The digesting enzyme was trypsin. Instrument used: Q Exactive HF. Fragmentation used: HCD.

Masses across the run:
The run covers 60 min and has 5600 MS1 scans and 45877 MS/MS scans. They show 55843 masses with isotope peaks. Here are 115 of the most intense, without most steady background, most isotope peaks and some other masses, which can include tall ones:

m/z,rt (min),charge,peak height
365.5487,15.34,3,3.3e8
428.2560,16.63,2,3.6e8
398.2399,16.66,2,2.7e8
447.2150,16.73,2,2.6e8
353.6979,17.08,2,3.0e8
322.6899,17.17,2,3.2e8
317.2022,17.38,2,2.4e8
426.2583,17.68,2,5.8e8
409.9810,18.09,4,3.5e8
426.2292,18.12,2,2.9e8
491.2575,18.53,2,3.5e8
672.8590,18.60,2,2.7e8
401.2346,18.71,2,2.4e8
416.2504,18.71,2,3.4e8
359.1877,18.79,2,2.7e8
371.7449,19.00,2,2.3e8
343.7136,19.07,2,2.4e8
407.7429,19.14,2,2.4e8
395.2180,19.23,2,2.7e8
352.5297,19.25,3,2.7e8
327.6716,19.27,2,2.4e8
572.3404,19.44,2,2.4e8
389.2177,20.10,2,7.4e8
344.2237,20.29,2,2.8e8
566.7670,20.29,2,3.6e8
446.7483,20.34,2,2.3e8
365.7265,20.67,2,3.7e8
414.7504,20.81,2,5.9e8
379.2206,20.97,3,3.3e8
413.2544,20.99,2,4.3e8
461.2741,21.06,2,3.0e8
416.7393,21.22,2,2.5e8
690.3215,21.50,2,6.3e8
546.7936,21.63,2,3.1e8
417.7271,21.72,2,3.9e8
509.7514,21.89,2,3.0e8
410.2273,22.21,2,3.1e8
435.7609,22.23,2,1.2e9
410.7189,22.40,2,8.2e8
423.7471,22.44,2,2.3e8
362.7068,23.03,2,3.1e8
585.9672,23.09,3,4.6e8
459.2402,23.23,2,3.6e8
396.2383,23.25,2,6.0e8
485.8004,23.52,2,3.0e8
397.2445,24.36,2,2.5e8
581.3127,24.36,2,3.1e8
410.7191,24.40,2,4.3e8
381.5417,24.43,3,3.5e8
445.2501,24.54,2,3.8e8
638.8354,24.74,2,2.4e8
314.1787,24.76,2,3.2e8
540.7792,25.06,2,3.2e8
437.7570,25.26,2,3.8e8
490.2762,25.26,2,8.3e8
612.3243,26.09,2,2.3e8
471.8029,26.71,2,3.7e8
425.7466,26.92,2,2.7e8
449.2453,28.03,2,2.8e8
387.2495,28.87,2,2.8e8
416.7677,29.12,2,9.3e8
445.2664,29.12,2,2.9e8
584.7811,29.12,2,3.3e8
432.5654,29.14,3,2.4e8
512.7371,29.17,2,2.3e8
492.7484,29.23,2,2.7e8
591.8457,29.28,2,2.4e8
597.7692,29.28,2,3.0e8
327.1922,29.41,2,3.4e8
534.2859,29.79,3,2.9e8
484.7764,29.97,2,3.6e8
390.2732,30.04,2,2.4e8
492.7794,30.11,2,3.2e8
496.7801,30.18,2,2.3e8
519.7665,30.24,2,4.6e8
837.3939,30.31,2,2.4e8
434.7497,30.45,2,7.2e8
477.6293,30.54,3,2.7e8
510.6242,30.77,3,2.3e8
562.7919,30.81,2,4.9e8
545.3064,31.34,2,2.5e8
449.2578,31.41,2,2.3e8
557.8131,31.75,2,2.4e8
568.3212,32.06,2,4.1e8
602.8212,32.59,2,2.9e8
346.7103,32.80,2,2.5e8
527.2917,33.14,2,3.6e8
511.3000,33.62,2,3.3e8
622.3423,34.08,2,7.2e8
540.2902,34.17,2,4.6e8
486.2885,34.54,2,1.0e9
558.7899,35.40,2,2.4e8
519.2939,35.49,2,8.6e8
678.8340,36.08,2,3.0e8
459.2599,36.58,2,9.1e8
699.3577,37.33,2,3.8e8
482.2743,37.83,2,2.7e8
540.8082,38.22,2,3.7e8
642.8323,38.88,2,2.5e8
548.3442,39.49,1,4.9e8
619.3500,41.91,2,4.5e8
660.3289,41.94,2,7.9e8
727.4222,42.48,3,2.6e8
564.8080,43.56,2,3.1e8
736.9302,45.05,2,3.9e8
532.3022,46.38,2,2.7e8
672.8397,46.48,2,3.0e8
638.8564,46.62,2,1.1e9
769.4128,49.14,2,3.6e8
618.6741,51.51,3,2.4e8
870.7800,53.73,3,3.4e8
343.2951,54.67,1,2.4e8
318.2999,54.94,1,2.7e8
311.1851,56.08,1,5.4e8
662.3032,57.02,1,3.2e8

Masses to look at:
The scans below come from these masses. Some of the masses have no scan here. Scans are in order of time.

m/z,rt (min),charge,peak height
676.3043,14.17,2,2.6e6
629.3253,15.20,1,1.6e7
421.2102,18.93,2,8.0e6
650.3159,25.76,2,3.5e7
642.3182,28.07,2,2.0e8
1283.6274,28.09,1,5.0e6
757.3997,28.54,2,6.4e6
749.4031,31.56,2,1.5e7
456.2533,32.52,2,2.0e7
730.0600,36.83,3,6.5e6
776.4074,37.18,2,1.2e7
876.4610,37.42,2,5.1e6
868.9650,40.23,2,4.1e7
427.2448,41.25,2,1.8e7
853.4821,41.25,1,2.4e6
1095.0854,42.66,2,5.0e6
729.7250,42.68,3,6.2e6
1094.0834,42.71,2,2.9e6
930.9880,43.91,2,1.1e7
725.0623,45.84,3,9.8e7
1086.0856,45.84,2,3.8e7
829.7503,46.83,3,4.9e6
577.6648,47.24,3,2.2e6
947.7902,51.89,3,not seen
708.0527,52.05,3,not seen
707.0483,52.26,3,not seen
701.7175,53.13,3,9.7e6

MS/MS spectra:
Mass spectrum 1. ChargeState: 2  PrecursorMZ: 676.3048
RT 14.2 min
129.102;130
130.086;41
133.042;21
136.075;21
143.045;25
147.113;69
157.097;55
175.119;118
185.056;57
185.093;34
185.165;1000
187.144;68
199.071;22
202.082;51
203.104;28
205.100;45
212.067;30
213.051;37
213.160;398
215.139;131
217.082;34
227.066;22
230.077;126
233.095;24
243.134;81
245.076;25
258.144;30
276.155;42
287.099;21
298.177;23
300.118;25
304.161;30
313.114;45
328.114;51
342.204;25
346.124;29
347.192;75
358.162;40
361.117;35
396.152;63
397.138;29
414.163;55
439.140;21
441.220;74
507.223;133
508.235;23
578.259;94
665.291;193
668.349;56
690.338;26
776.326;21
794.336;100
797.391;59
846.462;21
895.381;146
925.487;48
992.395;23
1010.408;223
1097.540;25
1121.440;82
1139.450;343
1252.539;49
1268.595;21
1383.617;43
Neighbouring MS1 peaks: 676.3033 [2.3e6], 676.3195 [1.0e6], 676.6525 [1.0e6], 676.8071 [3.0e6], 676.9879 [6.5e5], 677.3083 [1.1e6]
Possible identities: {"VLEDTESAC[+57.0215]AEK": 0.99}
Peak labels:
147.113,y1
276.155,y2
347.192,y3
507.223,y4
578.259,y5
665.291,y6
794.336,y7
895.381,y8
1010.408,y9
1139.450,y10
1252.539,y11
213.160,b2
342.204,b3
129.102,y1-18
130.086,y1-17
258.144,y2-18
776.326,y7-18
992.395,y9-18
1121.440,y10-18
185.165,a2
199.071,internal DT-18
215.139,internal LE-28
217.082,internal DT
227.066,internal ED-18
243.134,internal LE
245.076,internal ED
328.114,internal EDT-18
346.124,internal EDT
358.162,internal LED
361.117,internal C[+57.0215]AE
133.042,C(cam) immonium

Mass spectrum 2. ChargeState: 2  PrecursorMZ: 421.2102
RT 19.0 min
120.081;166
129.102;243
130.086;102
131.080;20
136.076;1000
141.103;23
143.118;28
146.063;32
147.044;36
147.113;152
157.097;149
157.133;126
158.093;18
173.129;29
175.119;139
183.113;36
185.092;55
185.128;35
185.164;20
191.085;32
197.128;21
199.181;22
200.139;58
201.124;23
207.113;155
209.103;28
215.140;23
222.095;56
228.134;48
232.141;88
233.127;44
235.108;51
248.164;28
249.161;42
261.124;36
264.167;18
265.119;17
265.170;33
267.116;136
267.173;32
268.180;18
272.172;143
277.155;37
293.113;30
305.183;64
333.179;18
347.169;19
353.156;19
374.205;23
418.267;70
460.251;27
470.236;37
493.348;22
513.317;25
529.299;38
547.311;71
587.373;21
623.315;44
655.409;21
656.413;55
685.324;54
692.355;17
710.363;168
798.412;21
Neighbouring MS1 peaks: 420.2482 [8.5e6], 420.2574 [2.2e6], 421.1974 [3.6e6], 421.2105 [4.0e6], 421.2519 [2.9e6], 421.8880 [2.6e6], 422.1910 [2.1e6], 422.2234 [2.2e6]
Possible identities: {"MYELGTK": 0.99}
Peak labels:
147.113,y1
248.164,y2
305.183,y3
418.267,y4
547.311,y5
129.102,y1-18
130.086,y1-17
201.124,y4-17^2
529.299,y5-18
692.355,y6-18
267.116,a2
265.119,internal YE-28
293.113,internal YE
136.076,Y immonium

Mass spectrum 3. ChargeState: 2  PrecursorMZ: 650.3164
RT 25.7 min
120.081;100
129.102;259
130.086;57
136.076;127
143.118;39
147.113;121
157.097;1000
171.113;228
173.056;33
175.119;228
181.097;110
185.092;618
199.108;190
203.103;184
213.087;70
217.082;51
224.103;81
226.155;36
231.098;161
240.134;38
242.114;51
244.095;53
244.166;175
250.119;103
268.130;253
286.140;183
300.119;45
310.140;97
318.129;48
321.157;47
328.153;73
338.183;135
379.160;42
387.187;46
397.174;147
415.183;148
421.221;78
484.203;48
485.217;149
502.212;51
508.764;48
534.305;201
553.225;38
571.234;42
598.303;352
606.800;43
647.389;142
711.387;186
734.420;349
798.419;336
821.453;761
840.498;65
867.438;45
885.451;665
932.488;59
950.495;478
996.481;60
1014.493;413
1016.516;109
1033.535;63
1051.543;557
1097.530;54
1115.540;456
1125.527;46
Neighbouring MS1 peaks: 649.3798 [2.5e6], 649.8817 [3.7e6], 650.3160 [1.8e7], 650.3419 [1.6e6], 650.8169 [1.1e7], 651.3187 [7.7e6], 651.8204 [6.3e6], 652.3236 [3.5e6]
Possible identities: {"SPTESSILM[+15.9949]YR": 0.99}
Peak labels:
175.119,y1
338.183,y2
485.217,y3
598.303,y4
711.387,y5
798.419,y6
885.451,y7
1014.493,y8
1115.540,y9
606.800,y10^2
185.092,b2
286.140,b3
415.183,b4
502.212,b5
321.157,y2-17
421.221,y3-64
534.305,y4-64
647.389,y5-64
734.420,y6-64
821.453,y7-64
867.438,y7-18
950.495,y8-64
996.481,y8-18
1051.543,y9-64
1097.530,y9-18
268.130,b3-18
397.174,b4-18
484.203,b5-18
571.234,b6-18
157.097,a2
387.187,a4
171.113,internal PT-28
181.097,internal PT-18
199.108,internal PT
203.103,internal TE-28
213.087,internal TE-18
217.082,internal ES
231.098,internal TE
300.119,internal TES-18
310.140,internal PTE-18
318.129,internal TES
328.153,internal PTE
136.076,Y immonium

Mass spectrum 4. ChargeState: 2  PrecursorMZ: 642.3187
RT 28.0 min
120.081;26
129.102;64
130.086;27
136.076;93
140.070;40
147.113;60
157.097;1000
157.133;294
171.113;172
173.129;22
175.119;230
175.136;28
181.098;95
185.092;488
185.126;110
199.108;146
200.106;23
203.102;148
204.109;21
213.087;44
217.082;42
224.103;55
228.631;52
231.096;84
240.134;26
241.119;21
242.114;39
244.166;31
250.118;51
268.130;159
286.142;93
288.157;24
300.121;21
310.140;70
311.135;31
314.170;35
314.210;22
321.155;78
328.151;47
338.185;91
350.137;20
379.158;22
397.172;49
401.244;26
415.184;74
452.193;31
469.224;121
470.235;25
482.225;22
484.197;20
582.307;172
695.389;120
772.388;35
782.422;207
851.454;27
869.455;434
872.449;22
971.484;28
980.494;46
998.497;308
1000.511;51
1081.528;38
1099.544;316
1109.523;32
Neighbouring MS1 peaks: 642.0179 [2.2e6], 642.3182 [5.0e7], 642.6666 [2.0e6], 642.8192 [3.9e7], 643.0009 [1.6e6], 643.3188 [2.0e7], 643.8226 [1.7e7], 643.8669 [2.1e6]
Against scan 3, the neutral mass is about 16.00 Da lighter. Shared peaks include scan 3's b2, b3, b4, y1 and y2. Moved by the same mass: scan 3's y3 to 469.224, y4 to 582.307, y5 to 695.389, y6 to 782.422, y7 to 869.455.
Possible identities: {"SPTESSILMYR": 0.99}
Peak labels:
175.119,y1
338.185,y2
469.224,y3
582.307,y4
695.389,y5
782.422,y6
869.455,y7
998.497,y8
1099.544,y9
185.092,b2
286.142,b3
415.184,b4
1109.523,b10
321.155,y2-17
452.193,y3-17
980.494,y8-18
1081.528,y9-18
268.130,b3-18
397.172,b4-18
157.097,a2
171.113,internal PT-28
181.098,internal PT-18
199.108,internal PT
203.102,internal TE-28
213.087,internal TE-18
217.082,internal ES
231.096,internal TE
288.157,internal SSI
310.140,internal PTE-18
314.210,internal SIL
328.151,internal PTE
136.076,Y immonium

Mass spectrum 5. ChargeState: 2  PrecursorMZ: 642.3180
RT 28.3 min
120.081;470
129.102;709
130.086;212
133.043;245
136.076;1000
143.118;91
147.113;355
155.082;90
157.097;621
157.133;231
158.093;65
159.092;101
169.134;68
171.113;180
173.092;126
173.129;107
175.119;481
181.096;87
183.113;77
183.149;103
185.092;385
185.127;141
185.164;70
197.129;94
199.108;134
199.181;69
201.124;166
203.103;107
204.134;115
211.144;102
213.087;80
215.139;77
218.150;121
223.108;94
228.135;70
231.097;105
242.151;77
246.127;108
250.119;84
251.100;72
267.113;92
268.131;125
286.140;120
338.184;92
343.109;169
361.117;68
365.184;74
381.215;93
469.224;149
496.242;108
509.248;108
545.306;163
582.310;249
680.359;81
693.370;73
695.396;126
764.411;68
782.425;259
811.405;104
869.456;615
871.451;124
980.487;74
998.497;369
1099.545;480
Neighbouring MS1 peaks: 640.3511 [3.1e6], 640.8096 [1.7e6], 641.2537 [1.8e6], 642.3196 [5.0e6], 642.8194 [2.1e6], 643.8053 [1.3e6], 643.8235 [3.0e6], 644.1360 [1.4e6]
Same precursor as scan 4 and at about the same time. Recurring here: that scan's y2, y3, y4, y5, y6, y7, y8 and y9.
Possible identities: {"SPTESSILMYR": 0.99}
Peak labels:
175.119,y1
338.184,y2
469.224,y3
582.310,y4
695.396,y5
782.425,y6
869.456,y7
998.497,y8
1099.545,y9
185.092,b2
286.140,b3
158.093,y1-17
764.411,y6-18
980.487,y8-18
268.131,b3-18
157.097,a2
171.113,internal PT-28
173.129,internal SI-28
181.096,internal PT-18
183.113,internal SI-18
199.108,internal PT
201.124,internal SI
203.103,internal TE-28
213.087,internal TE-18
231.097,internal TE
136.076,Y immonium

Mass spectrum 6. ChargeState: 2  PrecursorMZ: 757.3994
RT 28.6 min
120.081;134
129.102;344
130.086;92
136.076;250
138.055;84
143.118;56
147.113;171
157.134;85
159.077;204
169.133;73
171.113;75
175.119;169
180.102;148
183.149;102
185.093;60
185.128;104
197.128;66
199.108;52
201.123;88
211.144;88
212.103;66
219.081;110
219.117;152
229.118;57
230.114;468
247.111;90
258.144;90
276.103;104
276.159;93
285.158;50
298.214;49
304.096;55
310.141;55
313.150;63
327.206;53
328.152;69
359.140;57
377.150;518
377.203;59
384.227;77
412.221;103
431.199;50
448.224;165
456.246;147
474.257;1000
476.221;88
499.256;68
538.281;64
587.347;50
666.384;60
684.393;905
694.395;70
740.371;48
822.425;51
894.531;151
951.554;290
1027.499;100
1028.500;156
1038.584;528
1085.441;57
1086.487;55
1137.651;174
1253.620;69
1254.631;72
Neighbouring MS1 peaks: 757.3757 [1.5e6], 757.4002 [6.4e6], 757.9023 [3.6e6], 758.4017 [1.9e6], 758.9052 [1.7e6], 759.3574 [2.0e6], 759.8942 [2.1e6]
Possible identities: {"TGAM[+15.9949]VSGPIPLPTEK": 0.99}
Peak labels:
147.113,y1
276.159,y2
377.203,y3
474.257,y4
684.393,y6
894.531,y8
951.554,y9
1038.584,y10
1137.651,y11
159.077,b2
230.114,b3
377.150,b4
476.221,b5
129.102,y1-18
130.086,y1-17
258.144,y2-18
456.246,y4-18
666.384,y6-18
212.103,b3-18
313.150,b4-64
359.140,b4-18
412.221,b5-64
499.256,b6-64
448.224,a5
171.113,internal PT-28
183.149,internal PI-28
199.108,internal PT
211.144,internal PI
219.081,internal AM[+15.9949]
219.117,internal M[+15.9949]V-28
247.111,internal M[+15.9949]V
276.103,internal GAM[+15.9949]
310.141,internal PTE-18
328.152,internal PTE

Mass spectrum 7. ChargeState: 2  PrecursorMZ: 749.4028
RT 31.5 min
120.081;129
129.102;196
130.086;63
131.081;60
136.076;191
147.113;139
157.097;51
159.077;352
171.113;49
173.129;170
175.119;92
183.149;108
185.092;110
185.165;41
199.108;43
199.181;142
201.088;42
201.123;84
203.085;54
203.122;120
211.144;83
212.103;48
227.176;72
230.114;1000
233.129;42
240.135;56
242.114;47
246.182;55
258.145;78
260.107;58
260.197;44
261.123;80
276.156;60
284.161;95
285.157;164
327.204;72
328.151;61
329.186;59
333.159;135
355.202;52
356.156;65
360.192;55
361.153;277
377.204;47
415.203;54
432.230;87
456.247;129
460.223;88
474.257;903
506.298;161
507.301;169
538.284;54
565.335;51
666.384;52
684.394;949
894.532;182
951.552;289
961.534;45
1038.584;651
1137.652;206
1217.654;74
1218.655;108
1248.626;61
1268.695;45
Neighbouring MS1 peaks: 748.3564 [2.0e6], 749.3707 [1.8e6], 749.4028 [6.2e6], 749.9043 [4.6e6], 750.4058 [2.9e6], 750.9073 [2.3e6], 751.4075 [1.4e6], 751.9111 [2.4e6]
Against scan 6, the neutral mass is about 15.99 Da lighter. Shared peaks include that scan's y2, y3, y4, y6, y8, y9, y10 and y11. Shifted by that mass: scan 6's b4 to 361.153, b5 to 460.223.
Possible identities: {"TGAMVSGPIPLPTEK": 0.99}
Peak labels:
147.113,y1
276.156,y2
377.204,y3
474.257,y4
684.394,y6
894.532,y8
951.552,y9
1038.584,y10
1137.652,y11
1268.695,y12
159.077,b2
230.114,b3
361.153,b4
460.223,b5
129.102,y1-18
130.086,y1-17
258.145,y2-18
456.247,y4-18
666.384,y6-18
212.103,b3-18
131.081,a2
333.159,a4
432.230,a5
171.113,internal PT-28
183.149,internal PI-28
199.108,internal PT
203.085,internal AM
211.144,internal PI
242.114,internal SGP
260.107,internal GAM
328.151,internal PTE
538.284,internal PLPTE

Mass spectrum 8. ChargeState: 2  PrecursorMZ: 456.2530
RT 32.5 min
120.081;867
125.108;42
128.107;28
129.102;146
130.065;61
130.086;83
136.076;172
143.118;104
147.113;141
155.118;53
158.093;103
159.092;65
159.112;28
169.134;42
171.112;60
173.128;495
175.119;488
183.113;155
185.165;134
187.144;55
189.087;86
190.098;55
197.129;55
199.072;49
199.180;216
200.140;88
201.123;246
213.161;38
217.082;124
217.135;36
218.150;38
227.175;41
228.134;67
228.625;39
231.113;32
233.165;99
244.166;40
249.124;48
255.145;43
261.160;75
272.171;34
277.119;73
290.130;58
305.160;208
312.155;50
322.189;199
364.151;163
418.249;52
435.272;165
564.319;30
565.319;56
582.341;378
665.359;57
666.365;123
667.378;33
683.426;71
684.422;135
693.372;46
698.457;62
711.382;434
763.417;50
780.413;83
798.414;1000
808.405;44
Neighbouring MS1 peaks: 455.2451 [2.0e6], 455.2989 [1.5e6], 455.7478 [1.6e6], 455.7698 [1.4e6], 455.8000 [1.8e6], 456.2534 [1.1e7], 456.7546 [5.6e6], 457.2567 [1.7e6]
Possible identities: {"ISEFIFR": 0.99}
Peak labels:
175.119,y1
322.189,y2
435.272,y3
582.341,y4
711.382,y5
798.414,y6
201.123,b2
158.093,y1-17
305.160,y2-17
418.249,y3-17
565.319,y4-17
693.372,y5-18
183.113,b2-18
312.155,b3-18
173.128,a2
189.087,internal SE-28
199.072,internal SE-18
217.082,internal SE
233.165,internal FI-28
249.124,internal EF-28
261.160,internal FI
277.119,internal EF
364.151,internal SEF
120.081,F immonium

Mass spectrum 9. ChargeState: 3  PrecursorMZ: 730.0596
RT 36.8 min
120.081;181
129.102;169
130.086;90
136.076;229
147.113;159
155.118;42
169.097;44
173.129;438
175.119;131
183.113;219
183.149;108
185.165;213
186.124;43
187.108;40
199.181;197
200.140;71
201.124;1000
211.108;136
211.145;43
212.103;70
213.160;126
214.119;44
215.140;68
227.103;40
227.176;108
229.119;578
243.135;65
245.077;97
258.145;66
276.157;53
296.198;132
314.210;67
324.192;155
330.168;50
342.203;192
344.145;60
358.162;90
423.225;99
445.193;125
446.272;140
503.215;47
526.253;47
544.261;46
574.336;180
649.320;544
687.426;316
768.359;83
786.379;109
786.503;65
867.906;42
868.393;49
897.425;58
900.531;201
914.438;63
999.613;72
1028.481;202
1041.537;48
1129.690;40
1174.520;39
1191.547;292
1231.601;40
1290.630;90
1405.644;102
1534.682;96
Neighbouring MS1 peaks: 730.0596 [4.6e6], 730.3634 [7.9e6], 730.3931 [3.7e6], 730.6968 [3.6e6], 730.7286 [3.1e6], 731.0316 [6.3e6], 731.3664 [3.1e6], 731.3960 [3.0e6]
Possible identities: {"VLGSMQAPISGM[+15.9949]VNVLQGTIR at M+1": 0.70, "VLGSM[+15.9949]QAPISGMVNVLQGTIR at M+1": 0.15}
Positional isomers that this scan does not fully resolve.
Peak labels (top candidate):
175.119,y1
446.272,y4
574.336,y5
687.426,y6
900.531,y8
999.613,y9
213.160,b2
1041.537,b11
186.124,y3-18^2
185.165,a2

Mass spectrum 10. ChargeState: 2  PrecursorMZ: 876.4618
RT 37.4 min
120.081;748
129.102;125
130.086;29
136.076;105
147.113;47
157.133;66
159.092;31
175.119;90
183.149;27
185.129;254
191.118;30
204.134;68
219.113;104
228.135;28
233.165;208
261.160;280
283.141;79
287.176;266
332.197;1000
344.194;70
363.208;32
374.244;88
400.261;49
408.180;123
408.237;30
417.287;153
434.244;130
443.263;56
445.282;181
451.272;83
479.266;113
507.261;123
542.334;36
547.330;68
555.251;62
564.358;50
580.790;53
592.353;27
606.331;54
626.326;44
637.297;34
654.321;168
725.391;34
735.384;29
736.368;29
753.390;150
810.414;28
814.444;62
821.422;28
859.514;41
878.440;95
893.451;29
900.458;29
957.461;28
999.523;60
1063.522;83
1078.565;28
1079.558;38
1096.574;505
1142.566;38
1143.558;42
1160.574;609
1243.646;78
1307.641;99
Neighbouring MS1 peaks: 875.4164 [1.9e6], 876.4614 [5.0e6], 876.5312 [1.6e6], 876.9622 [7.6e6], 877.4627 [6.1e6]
Possible identities: {"LAFLFPGQGSQVVGM[+15.9949]GK": 0.99}
Peak labels:
147.113,y1
204.134,y2
507.261,y5
606.331,y6
821.422,y8
878.440,y9
1063.522,y11
1160.574,y12
580.790,y12^2
1307.641,y13
654.321,y13^2
185.129,b2
332.197,b3
445.282,b4
592.353,b5
129.102,y1-18
130.086,y1-17
344.194,y4-64
443.263,y5-64
542.334,y6-64
814.444,y9-64
999.523,y11-64
1096.574,y12-64
1142.566,y12-18
1243.646,y13-64
157.133,a2
417.287,a4
564.358,a5
191.118,internal AF-28
219.113,internal AF
228.135,internal QV
233.165,internal FL-28
261.160,internal FL
283.141,internal PGQ
479.266,internal AFLF
555.251,internal PGQGSQ
120.081,F immonium

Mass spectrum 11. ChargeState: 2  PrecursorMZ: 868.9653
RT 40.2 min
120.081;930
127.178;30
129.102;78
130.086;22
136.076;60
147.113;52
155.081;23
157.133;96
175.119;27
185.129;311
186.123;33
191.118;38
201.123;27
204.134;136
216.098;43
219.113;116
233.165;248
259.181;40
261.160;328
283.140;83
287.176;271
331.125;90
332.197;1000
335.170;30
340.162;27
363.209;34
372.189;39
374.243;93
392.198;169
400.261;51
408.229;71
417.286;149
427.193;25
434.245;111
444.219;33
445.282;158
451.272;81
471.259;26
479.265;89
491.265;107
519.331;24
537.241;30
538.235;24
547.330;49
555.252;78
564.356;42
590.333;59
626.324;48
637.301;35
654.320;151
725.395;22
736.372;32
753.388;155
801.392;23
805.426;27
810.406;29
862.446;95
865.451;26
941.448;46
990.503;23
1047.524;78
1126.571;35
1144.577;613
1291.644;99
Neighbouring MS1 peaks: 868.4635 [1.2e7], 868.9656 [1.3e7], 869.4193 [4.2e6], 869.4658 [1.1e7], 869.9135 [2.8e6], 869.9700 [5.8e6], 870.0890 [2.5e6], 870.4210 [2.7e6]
Possible identities: {"LAFLFPGQGSQVVGMGK at M+1": 0.99}
Peak labels:
147.113,y1
204.134,y2
392.198,y4
491.265,y5
590.333,y6
805.426,y8
862.446,y9
990.503,y10
1047.524,y11
1144.577,y12
1291.644,y13
185.129,b2
332.197,b3
445.282,b4
129.102,y1-18
130.086,y1-17
186.123,y2-18
1126.571,y12-18
157.133,a2
417.286,a4
155.081,internal PG
191.118,internal AF-28
216.098,internal SQ
219.113,internal AF
233.165,internal FL-28
261.160,internal FL
283.140,internal PGQ
340.162,internal PGQG
372.189,internal GSQV
408.229,internal FLF
427.193,internal PGQGS
479.265,internal AFLF
555.252,internal PGQGSQ
120.081,F immonium

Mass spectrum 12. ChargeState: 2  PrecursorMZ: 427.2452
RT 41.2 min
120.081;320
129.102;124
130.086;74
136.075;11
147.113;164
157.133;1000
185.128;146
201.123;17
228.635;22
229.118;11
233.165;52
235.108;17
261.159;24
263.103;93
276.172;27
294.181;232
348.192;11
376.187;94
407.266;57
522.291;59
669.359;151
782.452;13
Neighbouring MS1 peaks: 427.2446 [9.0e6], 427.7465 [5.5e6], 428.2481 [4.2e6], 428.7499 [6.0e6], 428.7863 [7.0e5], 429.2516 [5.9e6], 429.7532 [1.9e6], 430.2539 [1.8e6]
Possible identities: {"ALFDIFK": 0.98}
Peak labels:
147.113,y1
294.181,y2
407.266,y3
522.291,y4
669.359,y5
782.452,y6
185.128,b2
129.102,y1-18
130.086,y1-17
276.172,y2-18
157.133,a2
201.123,internal DI-28
229.118,internal DI
233.165,internal LF-28
235.108,internal FD-28
261.159,internal LF
263.103,internal FD
376.187,internal LFD
120.081,F immonium

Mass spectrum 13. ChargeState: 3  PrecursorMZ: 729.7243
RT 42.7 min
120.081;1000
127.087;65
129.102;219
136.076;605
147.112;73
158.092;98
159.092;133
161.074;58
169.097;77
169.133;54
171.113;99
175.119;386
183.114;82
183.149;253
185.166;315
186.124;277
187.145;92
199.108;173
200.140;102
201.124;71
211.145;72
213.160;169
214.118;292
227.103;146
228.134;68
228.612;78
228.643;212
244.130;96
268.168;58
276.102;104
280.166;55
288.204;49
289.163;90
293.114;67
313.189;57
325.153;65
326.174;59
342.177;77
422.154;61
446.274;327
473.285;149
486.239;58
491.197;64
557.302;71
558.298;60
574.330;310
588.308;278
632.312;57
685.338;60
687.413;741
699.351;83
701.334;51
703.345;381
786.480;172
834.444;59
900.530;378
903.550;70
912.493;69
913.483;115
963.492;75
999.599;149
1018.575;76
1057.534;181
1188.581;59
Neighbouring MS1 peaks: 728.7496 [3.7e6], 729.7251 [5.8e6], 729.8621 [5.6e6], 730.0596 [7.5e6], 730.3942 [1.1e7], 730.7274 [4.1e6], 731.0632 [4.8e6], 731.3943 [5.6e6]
Possible identities: {"VLGSM[+15.9949]QAPISGMVNVLQGTIR": 0.99}
Peak labels:
175.119,y1
288.204,y2
446.274,y4
574.330,y5
687.413,y6
786.480,y7
900.530,y8
999.599,y9
213.160,b2
632.312,b6
703.345,b7
913.483,b9
1057.534,b11
1188.581,b12
158.092,y1-17
186.124,y3-18^2
557.302,y5-17
486.239,b5-18
685.338,b7-18
185.166,a2
169.097,internal AP
171.113,internal LG
183.114,internal IS-18
183.149,internal PI-28
201.124,internal IS
211.145,internal PI
214.118,internal VN
276.102,internal M[+15.9949]Q
313.189,internal VNV

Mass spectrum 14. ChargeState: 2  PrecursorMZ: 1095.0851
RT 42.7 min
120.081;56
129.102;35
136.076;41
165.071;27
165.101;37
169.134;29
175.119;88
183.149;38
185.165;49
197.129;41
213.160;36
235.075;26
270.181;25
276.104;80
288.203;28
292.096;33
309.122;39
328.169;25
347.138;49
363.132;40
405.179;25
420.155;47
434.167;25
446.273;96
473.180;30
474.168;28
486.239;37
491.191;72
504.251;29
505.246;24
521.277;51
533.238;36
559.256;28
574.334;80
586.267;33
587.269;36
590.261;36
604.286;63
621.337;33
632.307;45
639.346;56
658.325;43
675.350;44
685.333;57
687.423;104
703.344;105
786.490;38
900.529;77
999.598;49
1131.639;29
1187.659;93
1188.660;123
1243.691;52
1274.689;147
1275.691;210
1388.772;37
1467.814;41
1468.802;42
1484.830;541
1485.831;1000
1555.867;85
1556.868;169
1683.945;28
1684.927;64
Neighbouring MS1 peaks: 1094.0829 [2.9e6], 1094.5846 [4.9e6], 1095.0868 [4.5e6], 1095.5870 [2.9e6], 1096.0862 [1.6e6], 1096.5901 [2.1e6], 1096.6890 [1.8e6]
Possible identities: {"VLGSM[+15.9949]QAPISGMVNVLQGTIR at M+2": 0.99}
Peak labels:
175.119,y1
288.203,y2
446.273,y4
574.334,y5
687.423,y6
786.490,y7
900.529,y8
999.598,y9
1187.659,y11
1274.689,y12
1484.830,y14
1555.867,y15
1683.945,y16
213.160,b2
270.181,b3
504.251,b5
632.307,b6
703.344,b7
1467.814,y14-17
486.239,b5-18
639.346,b7-64
685.333,b7-18
185.165,a2
675.350,a7
276.104,internal SGM
292.096,internal GSM[+15.9949]
347.138,internal M[+15.9949]QA
363.132,internal SM[+15.9949]Q
405.179,internal LGSM[+15.9949]
420.155,internal GSM[+15.9949]Q
1188.660,y11+i
1275.691,y12+i
1485.831,y14+i
1556.868,y15+i

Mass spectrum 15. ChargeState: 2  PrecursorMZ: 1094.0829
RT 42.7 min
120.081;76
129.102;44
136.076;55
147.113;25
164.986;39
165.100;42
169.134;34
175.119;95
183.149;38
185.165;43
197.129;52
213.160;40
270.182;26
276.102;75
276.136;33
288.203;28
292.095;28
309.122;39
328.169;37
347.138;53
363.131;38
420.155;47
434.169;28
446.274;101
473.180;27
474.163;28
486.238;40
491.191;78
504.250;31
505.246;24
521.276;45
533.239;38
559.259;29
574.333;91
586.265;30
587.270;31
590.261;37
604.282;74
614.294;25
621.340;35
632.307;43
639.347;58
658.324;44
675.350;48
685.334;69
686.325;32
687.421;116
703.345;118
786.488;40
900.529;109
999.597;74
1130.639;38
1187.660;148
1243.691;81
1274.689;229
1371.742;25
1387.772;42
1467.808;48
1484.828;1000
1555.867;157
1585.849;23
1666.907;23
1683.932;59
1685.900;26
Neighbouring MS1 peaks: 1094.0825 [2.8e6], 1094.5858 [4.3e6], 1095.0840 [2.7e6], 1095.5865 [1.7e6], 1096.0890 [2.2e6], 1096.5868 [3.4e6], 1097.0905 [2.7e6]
Same neutral mass as scan 13, in a different charge state and at about the same time. The peaks in common include scan 13's y1, y2, y4, y5, y6, y7, y8 and y9.
Possible identities: {"VLGSM[+15.9949]QAPISGMVNVLQGTIR": 0.99}
Peak labels:
175.119,y1
288.203,y2
446.274,y4
574.333,y5
687.421,y6
786.488,y7
900.529,y8
999.597,y9
1130.639,y10
1187.660,y11
1274.689,y12
1387.772,y13
1484.828,y14
1555.867,y15
1683.932,y16
213.160,b2
270.182,b3
504.250,b5
632.307,b6
703.345,b7
1467.808,y14-17
1666.907,y16-17
486.238,b5-18
614.294,b6-18
639.347,b7-64
685.334,b7-18
686.325,b7-17
185.165,a2
675.350,a7
276.102,internal M[+15.9949]Q
292.095,internal GSM[+15.9949]
347.138,internal M[+15.9949]QA
363.131,internal SM[+15.9949]Q
420.155,internal GSM[+15.9949]Q
434.169,internal SM[+15.9949]QA

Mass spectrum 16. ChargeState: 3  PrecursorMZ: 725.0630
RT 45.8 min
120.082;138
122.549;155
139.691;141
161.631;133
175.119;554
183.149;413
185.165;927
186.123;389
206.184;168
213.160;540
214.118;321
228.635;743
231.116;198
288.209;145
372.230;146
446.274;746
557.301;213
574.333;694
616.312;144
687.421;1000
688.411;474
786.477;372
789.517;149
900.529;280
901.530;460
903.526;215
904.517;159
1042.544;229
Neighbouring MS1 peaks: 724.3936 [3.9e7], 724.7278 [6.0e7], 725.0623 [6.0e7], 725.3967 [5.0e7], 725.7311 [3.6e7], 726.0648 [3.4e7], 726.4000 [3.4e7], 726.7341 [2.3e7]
Possible identities: {"VLGSMQAPISGMVNVLQGTIR at M+2": 0.90}
Peak labels:
175.119,y1
288.209,y2
446.274,y4
574.333,y5
687.421,y6
786.477,y7
900.529,y8
213.160,b2
616.312,b6
372.230,y3-17
186.123,y3-18^2
557.301,y5-17
185.165,a2
214.118,internal VN
231.116,internal MV
901.530,y8+i

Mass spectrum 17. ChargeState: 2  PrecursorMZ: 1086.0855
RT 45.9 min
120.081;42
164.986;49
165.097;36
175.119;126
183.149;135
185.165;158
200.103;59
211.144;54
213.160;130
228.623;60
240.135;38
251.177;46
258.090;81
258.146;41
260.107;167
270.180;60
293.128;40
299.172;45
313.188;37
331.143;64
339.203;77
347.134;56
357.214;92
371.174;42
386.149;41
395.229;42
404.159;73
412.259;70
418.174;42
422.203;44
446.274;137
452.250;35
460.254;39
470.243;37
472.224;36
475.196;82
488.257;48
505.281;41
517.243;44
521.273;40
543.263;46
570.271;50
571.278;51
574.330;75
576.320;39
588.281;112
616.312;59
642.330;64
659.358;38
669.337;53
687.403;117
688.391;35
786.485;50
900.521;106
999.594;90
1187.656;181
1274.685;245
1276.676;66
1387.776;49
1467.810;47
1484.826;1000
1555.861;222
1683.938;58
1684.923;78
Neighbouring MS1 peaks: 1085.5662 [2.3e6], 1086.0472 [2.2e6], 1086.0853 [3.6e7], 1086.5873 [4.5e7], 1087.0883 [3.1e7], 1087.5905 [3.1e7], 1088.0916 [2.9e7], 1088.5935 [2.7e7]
Compared with scan 13, this peptide measures about 15.99 Da lighter. The peaks in common include scan 13's b2, y1, y4, y5, y7, y8 and y9. Shifted by that mass: that scan's b6 to 616.312.
Possible identities: {"VLGSMQAPISGMVNVLQGTIR": 0.99}
Peak labels:
175.119,y1
446.274,y4
574.330,y5
786.485,y7
900.521,y8
999.594,y9
1187.656,y11
1274.685,y12
1387.776,y13
1484.826,y14
1555.861,y15
1683.938,y16
213.160,b2
270.180,b3
357.214,b4
488.257,b5
616.312,b6
1467.810,y14-17
339.203,b4-18
470.243,b5-18
669.337,b7-18
185.165,a2
183.149,internal PI-28
200.103,internal QA
211.144,internal PI
240.135,internal LGS-18
258.146,internal LGS
260.107,internal MQ
299.172,internal LQG
313.188,internal VNV
331.143,internal MQA
404.159,internal GSMQ
418.174,internal SMQA

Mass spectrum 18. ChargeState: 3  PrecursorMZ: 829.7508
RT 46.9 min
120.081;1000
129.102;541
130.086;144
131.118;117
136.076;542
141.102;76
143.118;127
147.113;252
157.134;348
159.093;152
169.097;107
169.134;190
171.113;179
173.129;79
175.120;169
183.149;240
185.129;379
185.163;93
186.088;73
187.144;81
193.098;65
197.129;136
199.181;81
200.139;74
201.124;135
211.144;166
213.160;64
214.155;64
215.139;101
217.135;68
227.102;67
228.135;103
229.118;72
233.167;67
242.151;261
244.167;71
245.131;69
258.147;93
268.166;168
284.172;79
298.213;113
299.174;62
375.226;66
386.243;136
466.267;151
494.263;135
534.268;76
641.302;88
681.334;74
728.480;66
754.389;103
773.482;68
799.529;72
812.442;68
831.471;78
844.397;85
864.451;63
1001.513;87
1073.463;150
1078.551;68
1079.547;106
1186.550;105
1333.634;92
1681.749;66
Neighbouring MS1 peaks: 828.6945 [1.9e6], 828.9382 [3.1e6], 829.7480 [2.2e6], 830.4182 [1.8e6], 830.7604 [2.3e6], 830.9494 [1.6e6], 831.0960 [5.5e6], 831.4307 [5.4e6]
Possible identities: {"ALLQPLGLSC[+57.0215]TFINDYFSYHK": 0.99}
Peak labels:
147.113,y1
284.172,y2
534.268,y4
681.334,y5
844.397,y6
1073.463,y8
1186.550,y9
1333.634,y10
1681.749,y13
185.129,b2
298.213,b3
129.102,y1-18
130.086,y1-17
157.134,a2
258.147,internal GLS
268.166,internal PLG
120.081,F immonium
136.076,Y immonium

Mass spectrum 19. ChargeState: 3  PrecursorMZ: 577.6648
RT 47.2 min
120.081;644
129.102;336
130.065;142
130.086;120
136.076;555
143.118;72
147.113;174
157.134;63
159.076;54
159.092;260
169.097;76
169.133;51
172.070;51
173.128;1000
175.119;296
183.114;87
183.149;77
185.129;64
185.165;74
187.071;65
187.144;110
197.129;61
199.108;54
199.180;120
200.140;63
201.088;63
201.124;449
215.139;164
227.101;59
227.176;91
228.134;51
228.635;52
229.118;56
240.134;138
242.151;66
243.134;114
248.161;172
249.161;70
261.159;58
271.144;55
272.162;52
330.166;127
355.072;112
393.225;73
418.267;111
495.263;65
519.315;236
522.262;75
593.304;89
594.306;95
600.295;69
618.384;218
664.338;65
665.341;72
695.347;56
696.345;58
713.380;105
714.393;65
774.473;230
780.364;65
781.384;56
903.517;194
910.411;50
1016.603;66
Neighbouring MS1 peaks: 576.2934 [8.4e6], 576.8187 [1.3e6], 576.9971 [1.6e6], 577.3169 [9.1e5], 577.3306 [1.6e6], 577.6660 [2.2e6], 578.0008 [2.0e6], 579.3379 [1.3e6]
Possible identities: {"SIEVGNILEGVVTGITK at M+2": 0.99}
Peak labels:
147.113,y1
248.161,y2
418.267,y4
519.315,y5
618.384,y6
774.473,y8
903.517,y9
1016.603,y10
201.124,b2
330.166,b3
600.295,b6
713.380,b7
129.102,y1-18
130.086,y1-17
183.114,b2-18
173.128,a2
272.162,internal TGI

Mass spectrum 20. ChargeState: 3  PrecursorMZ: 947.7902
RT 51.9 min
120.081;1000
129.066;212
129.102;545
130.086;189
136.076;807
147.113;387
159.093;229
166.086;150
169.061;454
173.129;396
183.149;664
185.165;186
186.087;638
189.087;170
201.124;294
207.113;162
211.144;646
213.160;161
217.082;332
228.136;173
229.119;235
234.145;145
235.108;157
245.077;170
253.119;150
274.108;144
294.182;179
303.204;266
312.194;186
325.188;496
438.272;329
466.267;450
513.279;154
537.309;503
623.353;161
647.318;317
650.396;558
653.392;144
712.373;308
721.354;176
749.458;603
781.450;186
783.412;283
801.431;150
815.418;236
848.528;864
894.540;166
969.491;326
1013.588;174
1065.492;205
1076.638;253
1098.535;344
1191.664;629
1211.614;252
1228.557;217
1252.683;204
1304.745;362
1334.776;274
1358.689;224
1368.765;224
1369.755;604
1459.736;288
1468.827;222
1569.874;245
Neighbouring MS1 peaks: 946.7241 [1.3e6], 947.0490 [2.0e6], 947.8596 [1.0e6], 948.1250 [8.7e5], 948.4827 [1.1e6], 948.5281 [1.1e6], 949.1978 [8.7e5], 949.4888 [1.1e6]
Possible identities: {"SEGSFGVGDFGDLLTFIEWAAQTHQK at M+1": 0.90}
Peak labels:
147.113,y1
513.279,y4
712.373,y6
783.412,y7
969.491,y8
1098.535,y9
1211.614,y10
1358.689,y11
1459.736,y12
217.082,b2
129.102,y1-18
130.086,y1-17
189.087,a2
120.081,F immonium
159.093,W immonium

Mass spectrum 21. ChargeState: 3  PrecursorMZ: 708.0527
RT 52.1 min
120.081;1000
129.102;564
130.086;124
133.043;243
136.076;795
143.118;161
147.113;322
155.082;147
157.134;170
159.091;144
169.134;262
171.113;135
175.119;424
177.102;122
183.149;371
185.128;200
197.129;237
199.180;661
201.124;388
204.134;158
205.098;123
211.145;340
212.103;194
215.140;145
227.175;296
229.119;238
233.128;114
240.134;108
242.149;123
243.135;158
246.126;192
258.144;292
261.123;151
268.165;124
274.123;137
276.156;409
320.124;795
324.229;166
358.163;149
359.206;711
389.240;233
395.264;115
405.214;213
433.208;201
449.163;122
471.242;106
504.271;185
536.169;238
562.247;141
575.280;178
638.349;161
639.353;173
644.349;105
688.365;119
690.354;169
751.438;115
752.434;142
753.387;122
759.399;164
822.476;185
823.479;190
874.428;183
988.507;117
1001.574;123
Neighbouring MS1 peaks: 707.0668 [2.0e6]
Possible identities: no confident match

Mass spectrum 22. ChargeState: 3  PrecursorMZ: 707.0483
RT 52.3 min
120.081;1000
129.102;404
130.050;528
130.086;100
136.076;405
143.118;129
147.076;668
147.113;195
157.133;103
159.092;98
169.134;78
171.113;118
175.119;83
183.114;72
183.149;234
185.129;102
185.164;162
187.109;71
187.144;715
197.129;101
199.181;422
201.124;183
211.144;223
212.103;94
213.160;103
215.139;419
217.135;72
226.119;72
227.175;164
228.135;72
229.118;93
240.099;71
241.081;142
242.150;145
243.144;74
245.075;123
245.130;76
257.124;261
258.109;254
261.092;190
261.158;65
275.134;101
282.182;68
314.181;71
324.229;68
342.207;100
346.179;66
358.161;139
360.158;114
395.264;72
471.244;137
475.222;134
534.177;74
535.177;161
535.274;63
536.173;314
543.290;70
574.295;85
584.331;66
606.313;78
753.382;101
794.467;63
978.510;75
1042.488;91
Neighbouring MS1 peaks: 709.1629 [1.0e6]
Possible identities: {"LIDEIPIIAVAAM[+15.9949]FAEGTTK": 0.99}
Peak labels:
147.113,y1
535.274,y5
606.313,y6
753.382,y7
1042.488,y10
227.175,b2
342.207,b3
471.244,b4
584.331,b5
794.467,b7
129.102,y1-18
130.086,y1-17
199.181,a2
240.099,internal AEG-18
242.150,internal AVA
258.109,internal AEG
324.229,internal IPI
358.161,internal IDE
395.264,internal PIIA
120.081,F immonium

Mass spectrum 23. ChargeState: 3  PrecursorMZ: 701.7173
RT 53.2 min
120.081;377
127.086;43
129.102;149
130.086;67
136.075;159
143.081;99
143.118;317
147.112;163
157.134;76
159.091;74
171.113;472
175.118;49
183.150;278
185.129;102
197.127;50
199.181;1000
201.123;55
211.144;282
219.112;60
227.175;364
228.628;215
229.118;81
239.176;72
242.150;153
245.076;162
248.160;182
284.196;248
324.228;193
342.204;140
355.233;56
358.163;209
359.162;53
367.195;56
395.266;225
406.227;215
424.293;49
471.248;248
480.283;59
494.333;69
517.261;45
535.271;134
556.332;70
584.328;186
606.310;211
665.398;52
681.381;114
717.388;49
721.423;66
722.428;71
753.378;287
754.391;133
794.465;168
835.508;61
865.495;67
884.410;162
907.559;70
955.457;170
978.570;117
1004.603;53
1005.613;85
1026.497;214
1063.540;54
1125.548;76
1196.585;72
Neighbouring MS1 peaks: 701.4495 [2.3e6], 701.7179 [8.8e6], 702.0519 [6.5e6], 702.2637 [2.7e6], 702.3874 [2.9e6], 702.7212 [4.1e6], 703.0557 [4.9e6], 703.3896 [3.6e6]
Against scan 22, this peptide measures about 15.99 Da lighter. Shared peaks include that scan's b3, b4, b5, b7, y1, y5, y6 and y7. Moved by the same mass: scan 22's y10 to 1026.497.
Possible identities: {"LIDEIPIIAVAAMFAEGTTK": 0.99}
Peak labels:
147.112,y1
248.160,y2
406.227,y4
535.271,y5
606.310,y6
753.378,y7
884.410,y8
955.457,y9
1026.497,y10
1125.548,y11
1196.585,y12
227.175,b2
342.204,b3
471.248,b4
584.328,b5
681.381,b6
794.465,b7
907.559,b8
978.570,b9
129.102,y1-18
130.086,y1-17
517.261,y5-18
199.181,a2
556.332,a5
143.081,internal AA
157.134,internal IA-28
183.150,internal IP-28
185.129,internal IA
201.123,internal ID-28
211.144,internal IP
219.112,internal FA
229.118,internal ID
242.150,internal AVA
245.076,internal DE
324.228,internal IPI
355.233,internal IAVA
358.163,internal IDE
395.266,internal PIIA
494.333,internal PIIAV
120.081,F immonium
Likely co-fragmented peptide: VALLGILGAILGYK/2 at m/z 700.95, with b2 171.113, b3 284.196, y3 367.195, y4 480.283, y7 721.423

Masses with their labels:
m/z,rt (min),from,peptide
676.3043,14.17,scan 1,VLEDTESAC[+57.0215]AEK
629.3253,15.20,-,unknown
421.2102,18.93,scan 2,MYELGTK
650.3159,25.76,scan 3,SPTESSILM[+15.9949]YR
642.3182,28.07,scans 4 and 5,SPTESSILMYR
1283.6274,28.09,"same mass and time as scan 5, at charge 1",SPTESSILMYR
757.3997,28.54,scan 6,TGAM[+15.9949]VSGPIPLPTEK
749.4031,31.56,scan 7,TGAMVSGPIPLPTEK
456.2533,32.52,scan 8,ISEFIFR
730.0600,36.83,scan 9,VLGSMQAPISGM[+15.9949]VNVLQGTIR at M+1 (site uncertain)
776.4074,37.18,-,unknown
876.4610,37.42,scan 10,LAFLFPGQGSQVVGM[+15.9949]GK
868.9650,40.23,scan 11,LAFLFPGQGSQVVGMGK at M+1
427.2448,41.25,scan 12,ALFDIFK
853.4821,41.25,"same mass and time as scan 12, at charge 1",ALFDIFK
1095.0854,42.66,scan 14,VLGSM[+15.9949]QAPISGMVNVLQGTIR at M+2
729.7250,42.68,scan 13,VLGSM[+15.9949]QAPISGMVNVLQGTIR
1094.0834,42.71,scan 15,VLGSM[+15.9949]QAPISGMVNVLQGTIR
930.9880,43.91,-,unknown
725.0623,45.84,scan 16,VLGSMQAPISGMVNVLQGTIR at M+2
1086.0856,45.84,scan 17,VLGSMQAPISGMVNVLQGTIR
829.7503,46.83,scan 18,ALLQPLGLSC[+57.0215]TFINDYFSYHK
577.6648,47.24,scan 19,SIEVGNILEGVVTGITK at M+2
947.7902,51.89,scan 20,SEGSFGVGDFGDLLTFIEWAAQTHQK at M+1
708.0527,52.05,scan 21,unknown
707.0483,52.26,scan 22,LIDEIPIIAVAAM[+15.9949]FAEGTTK
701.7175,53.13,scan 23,LIDEIPIIAVAAMFAEGTTK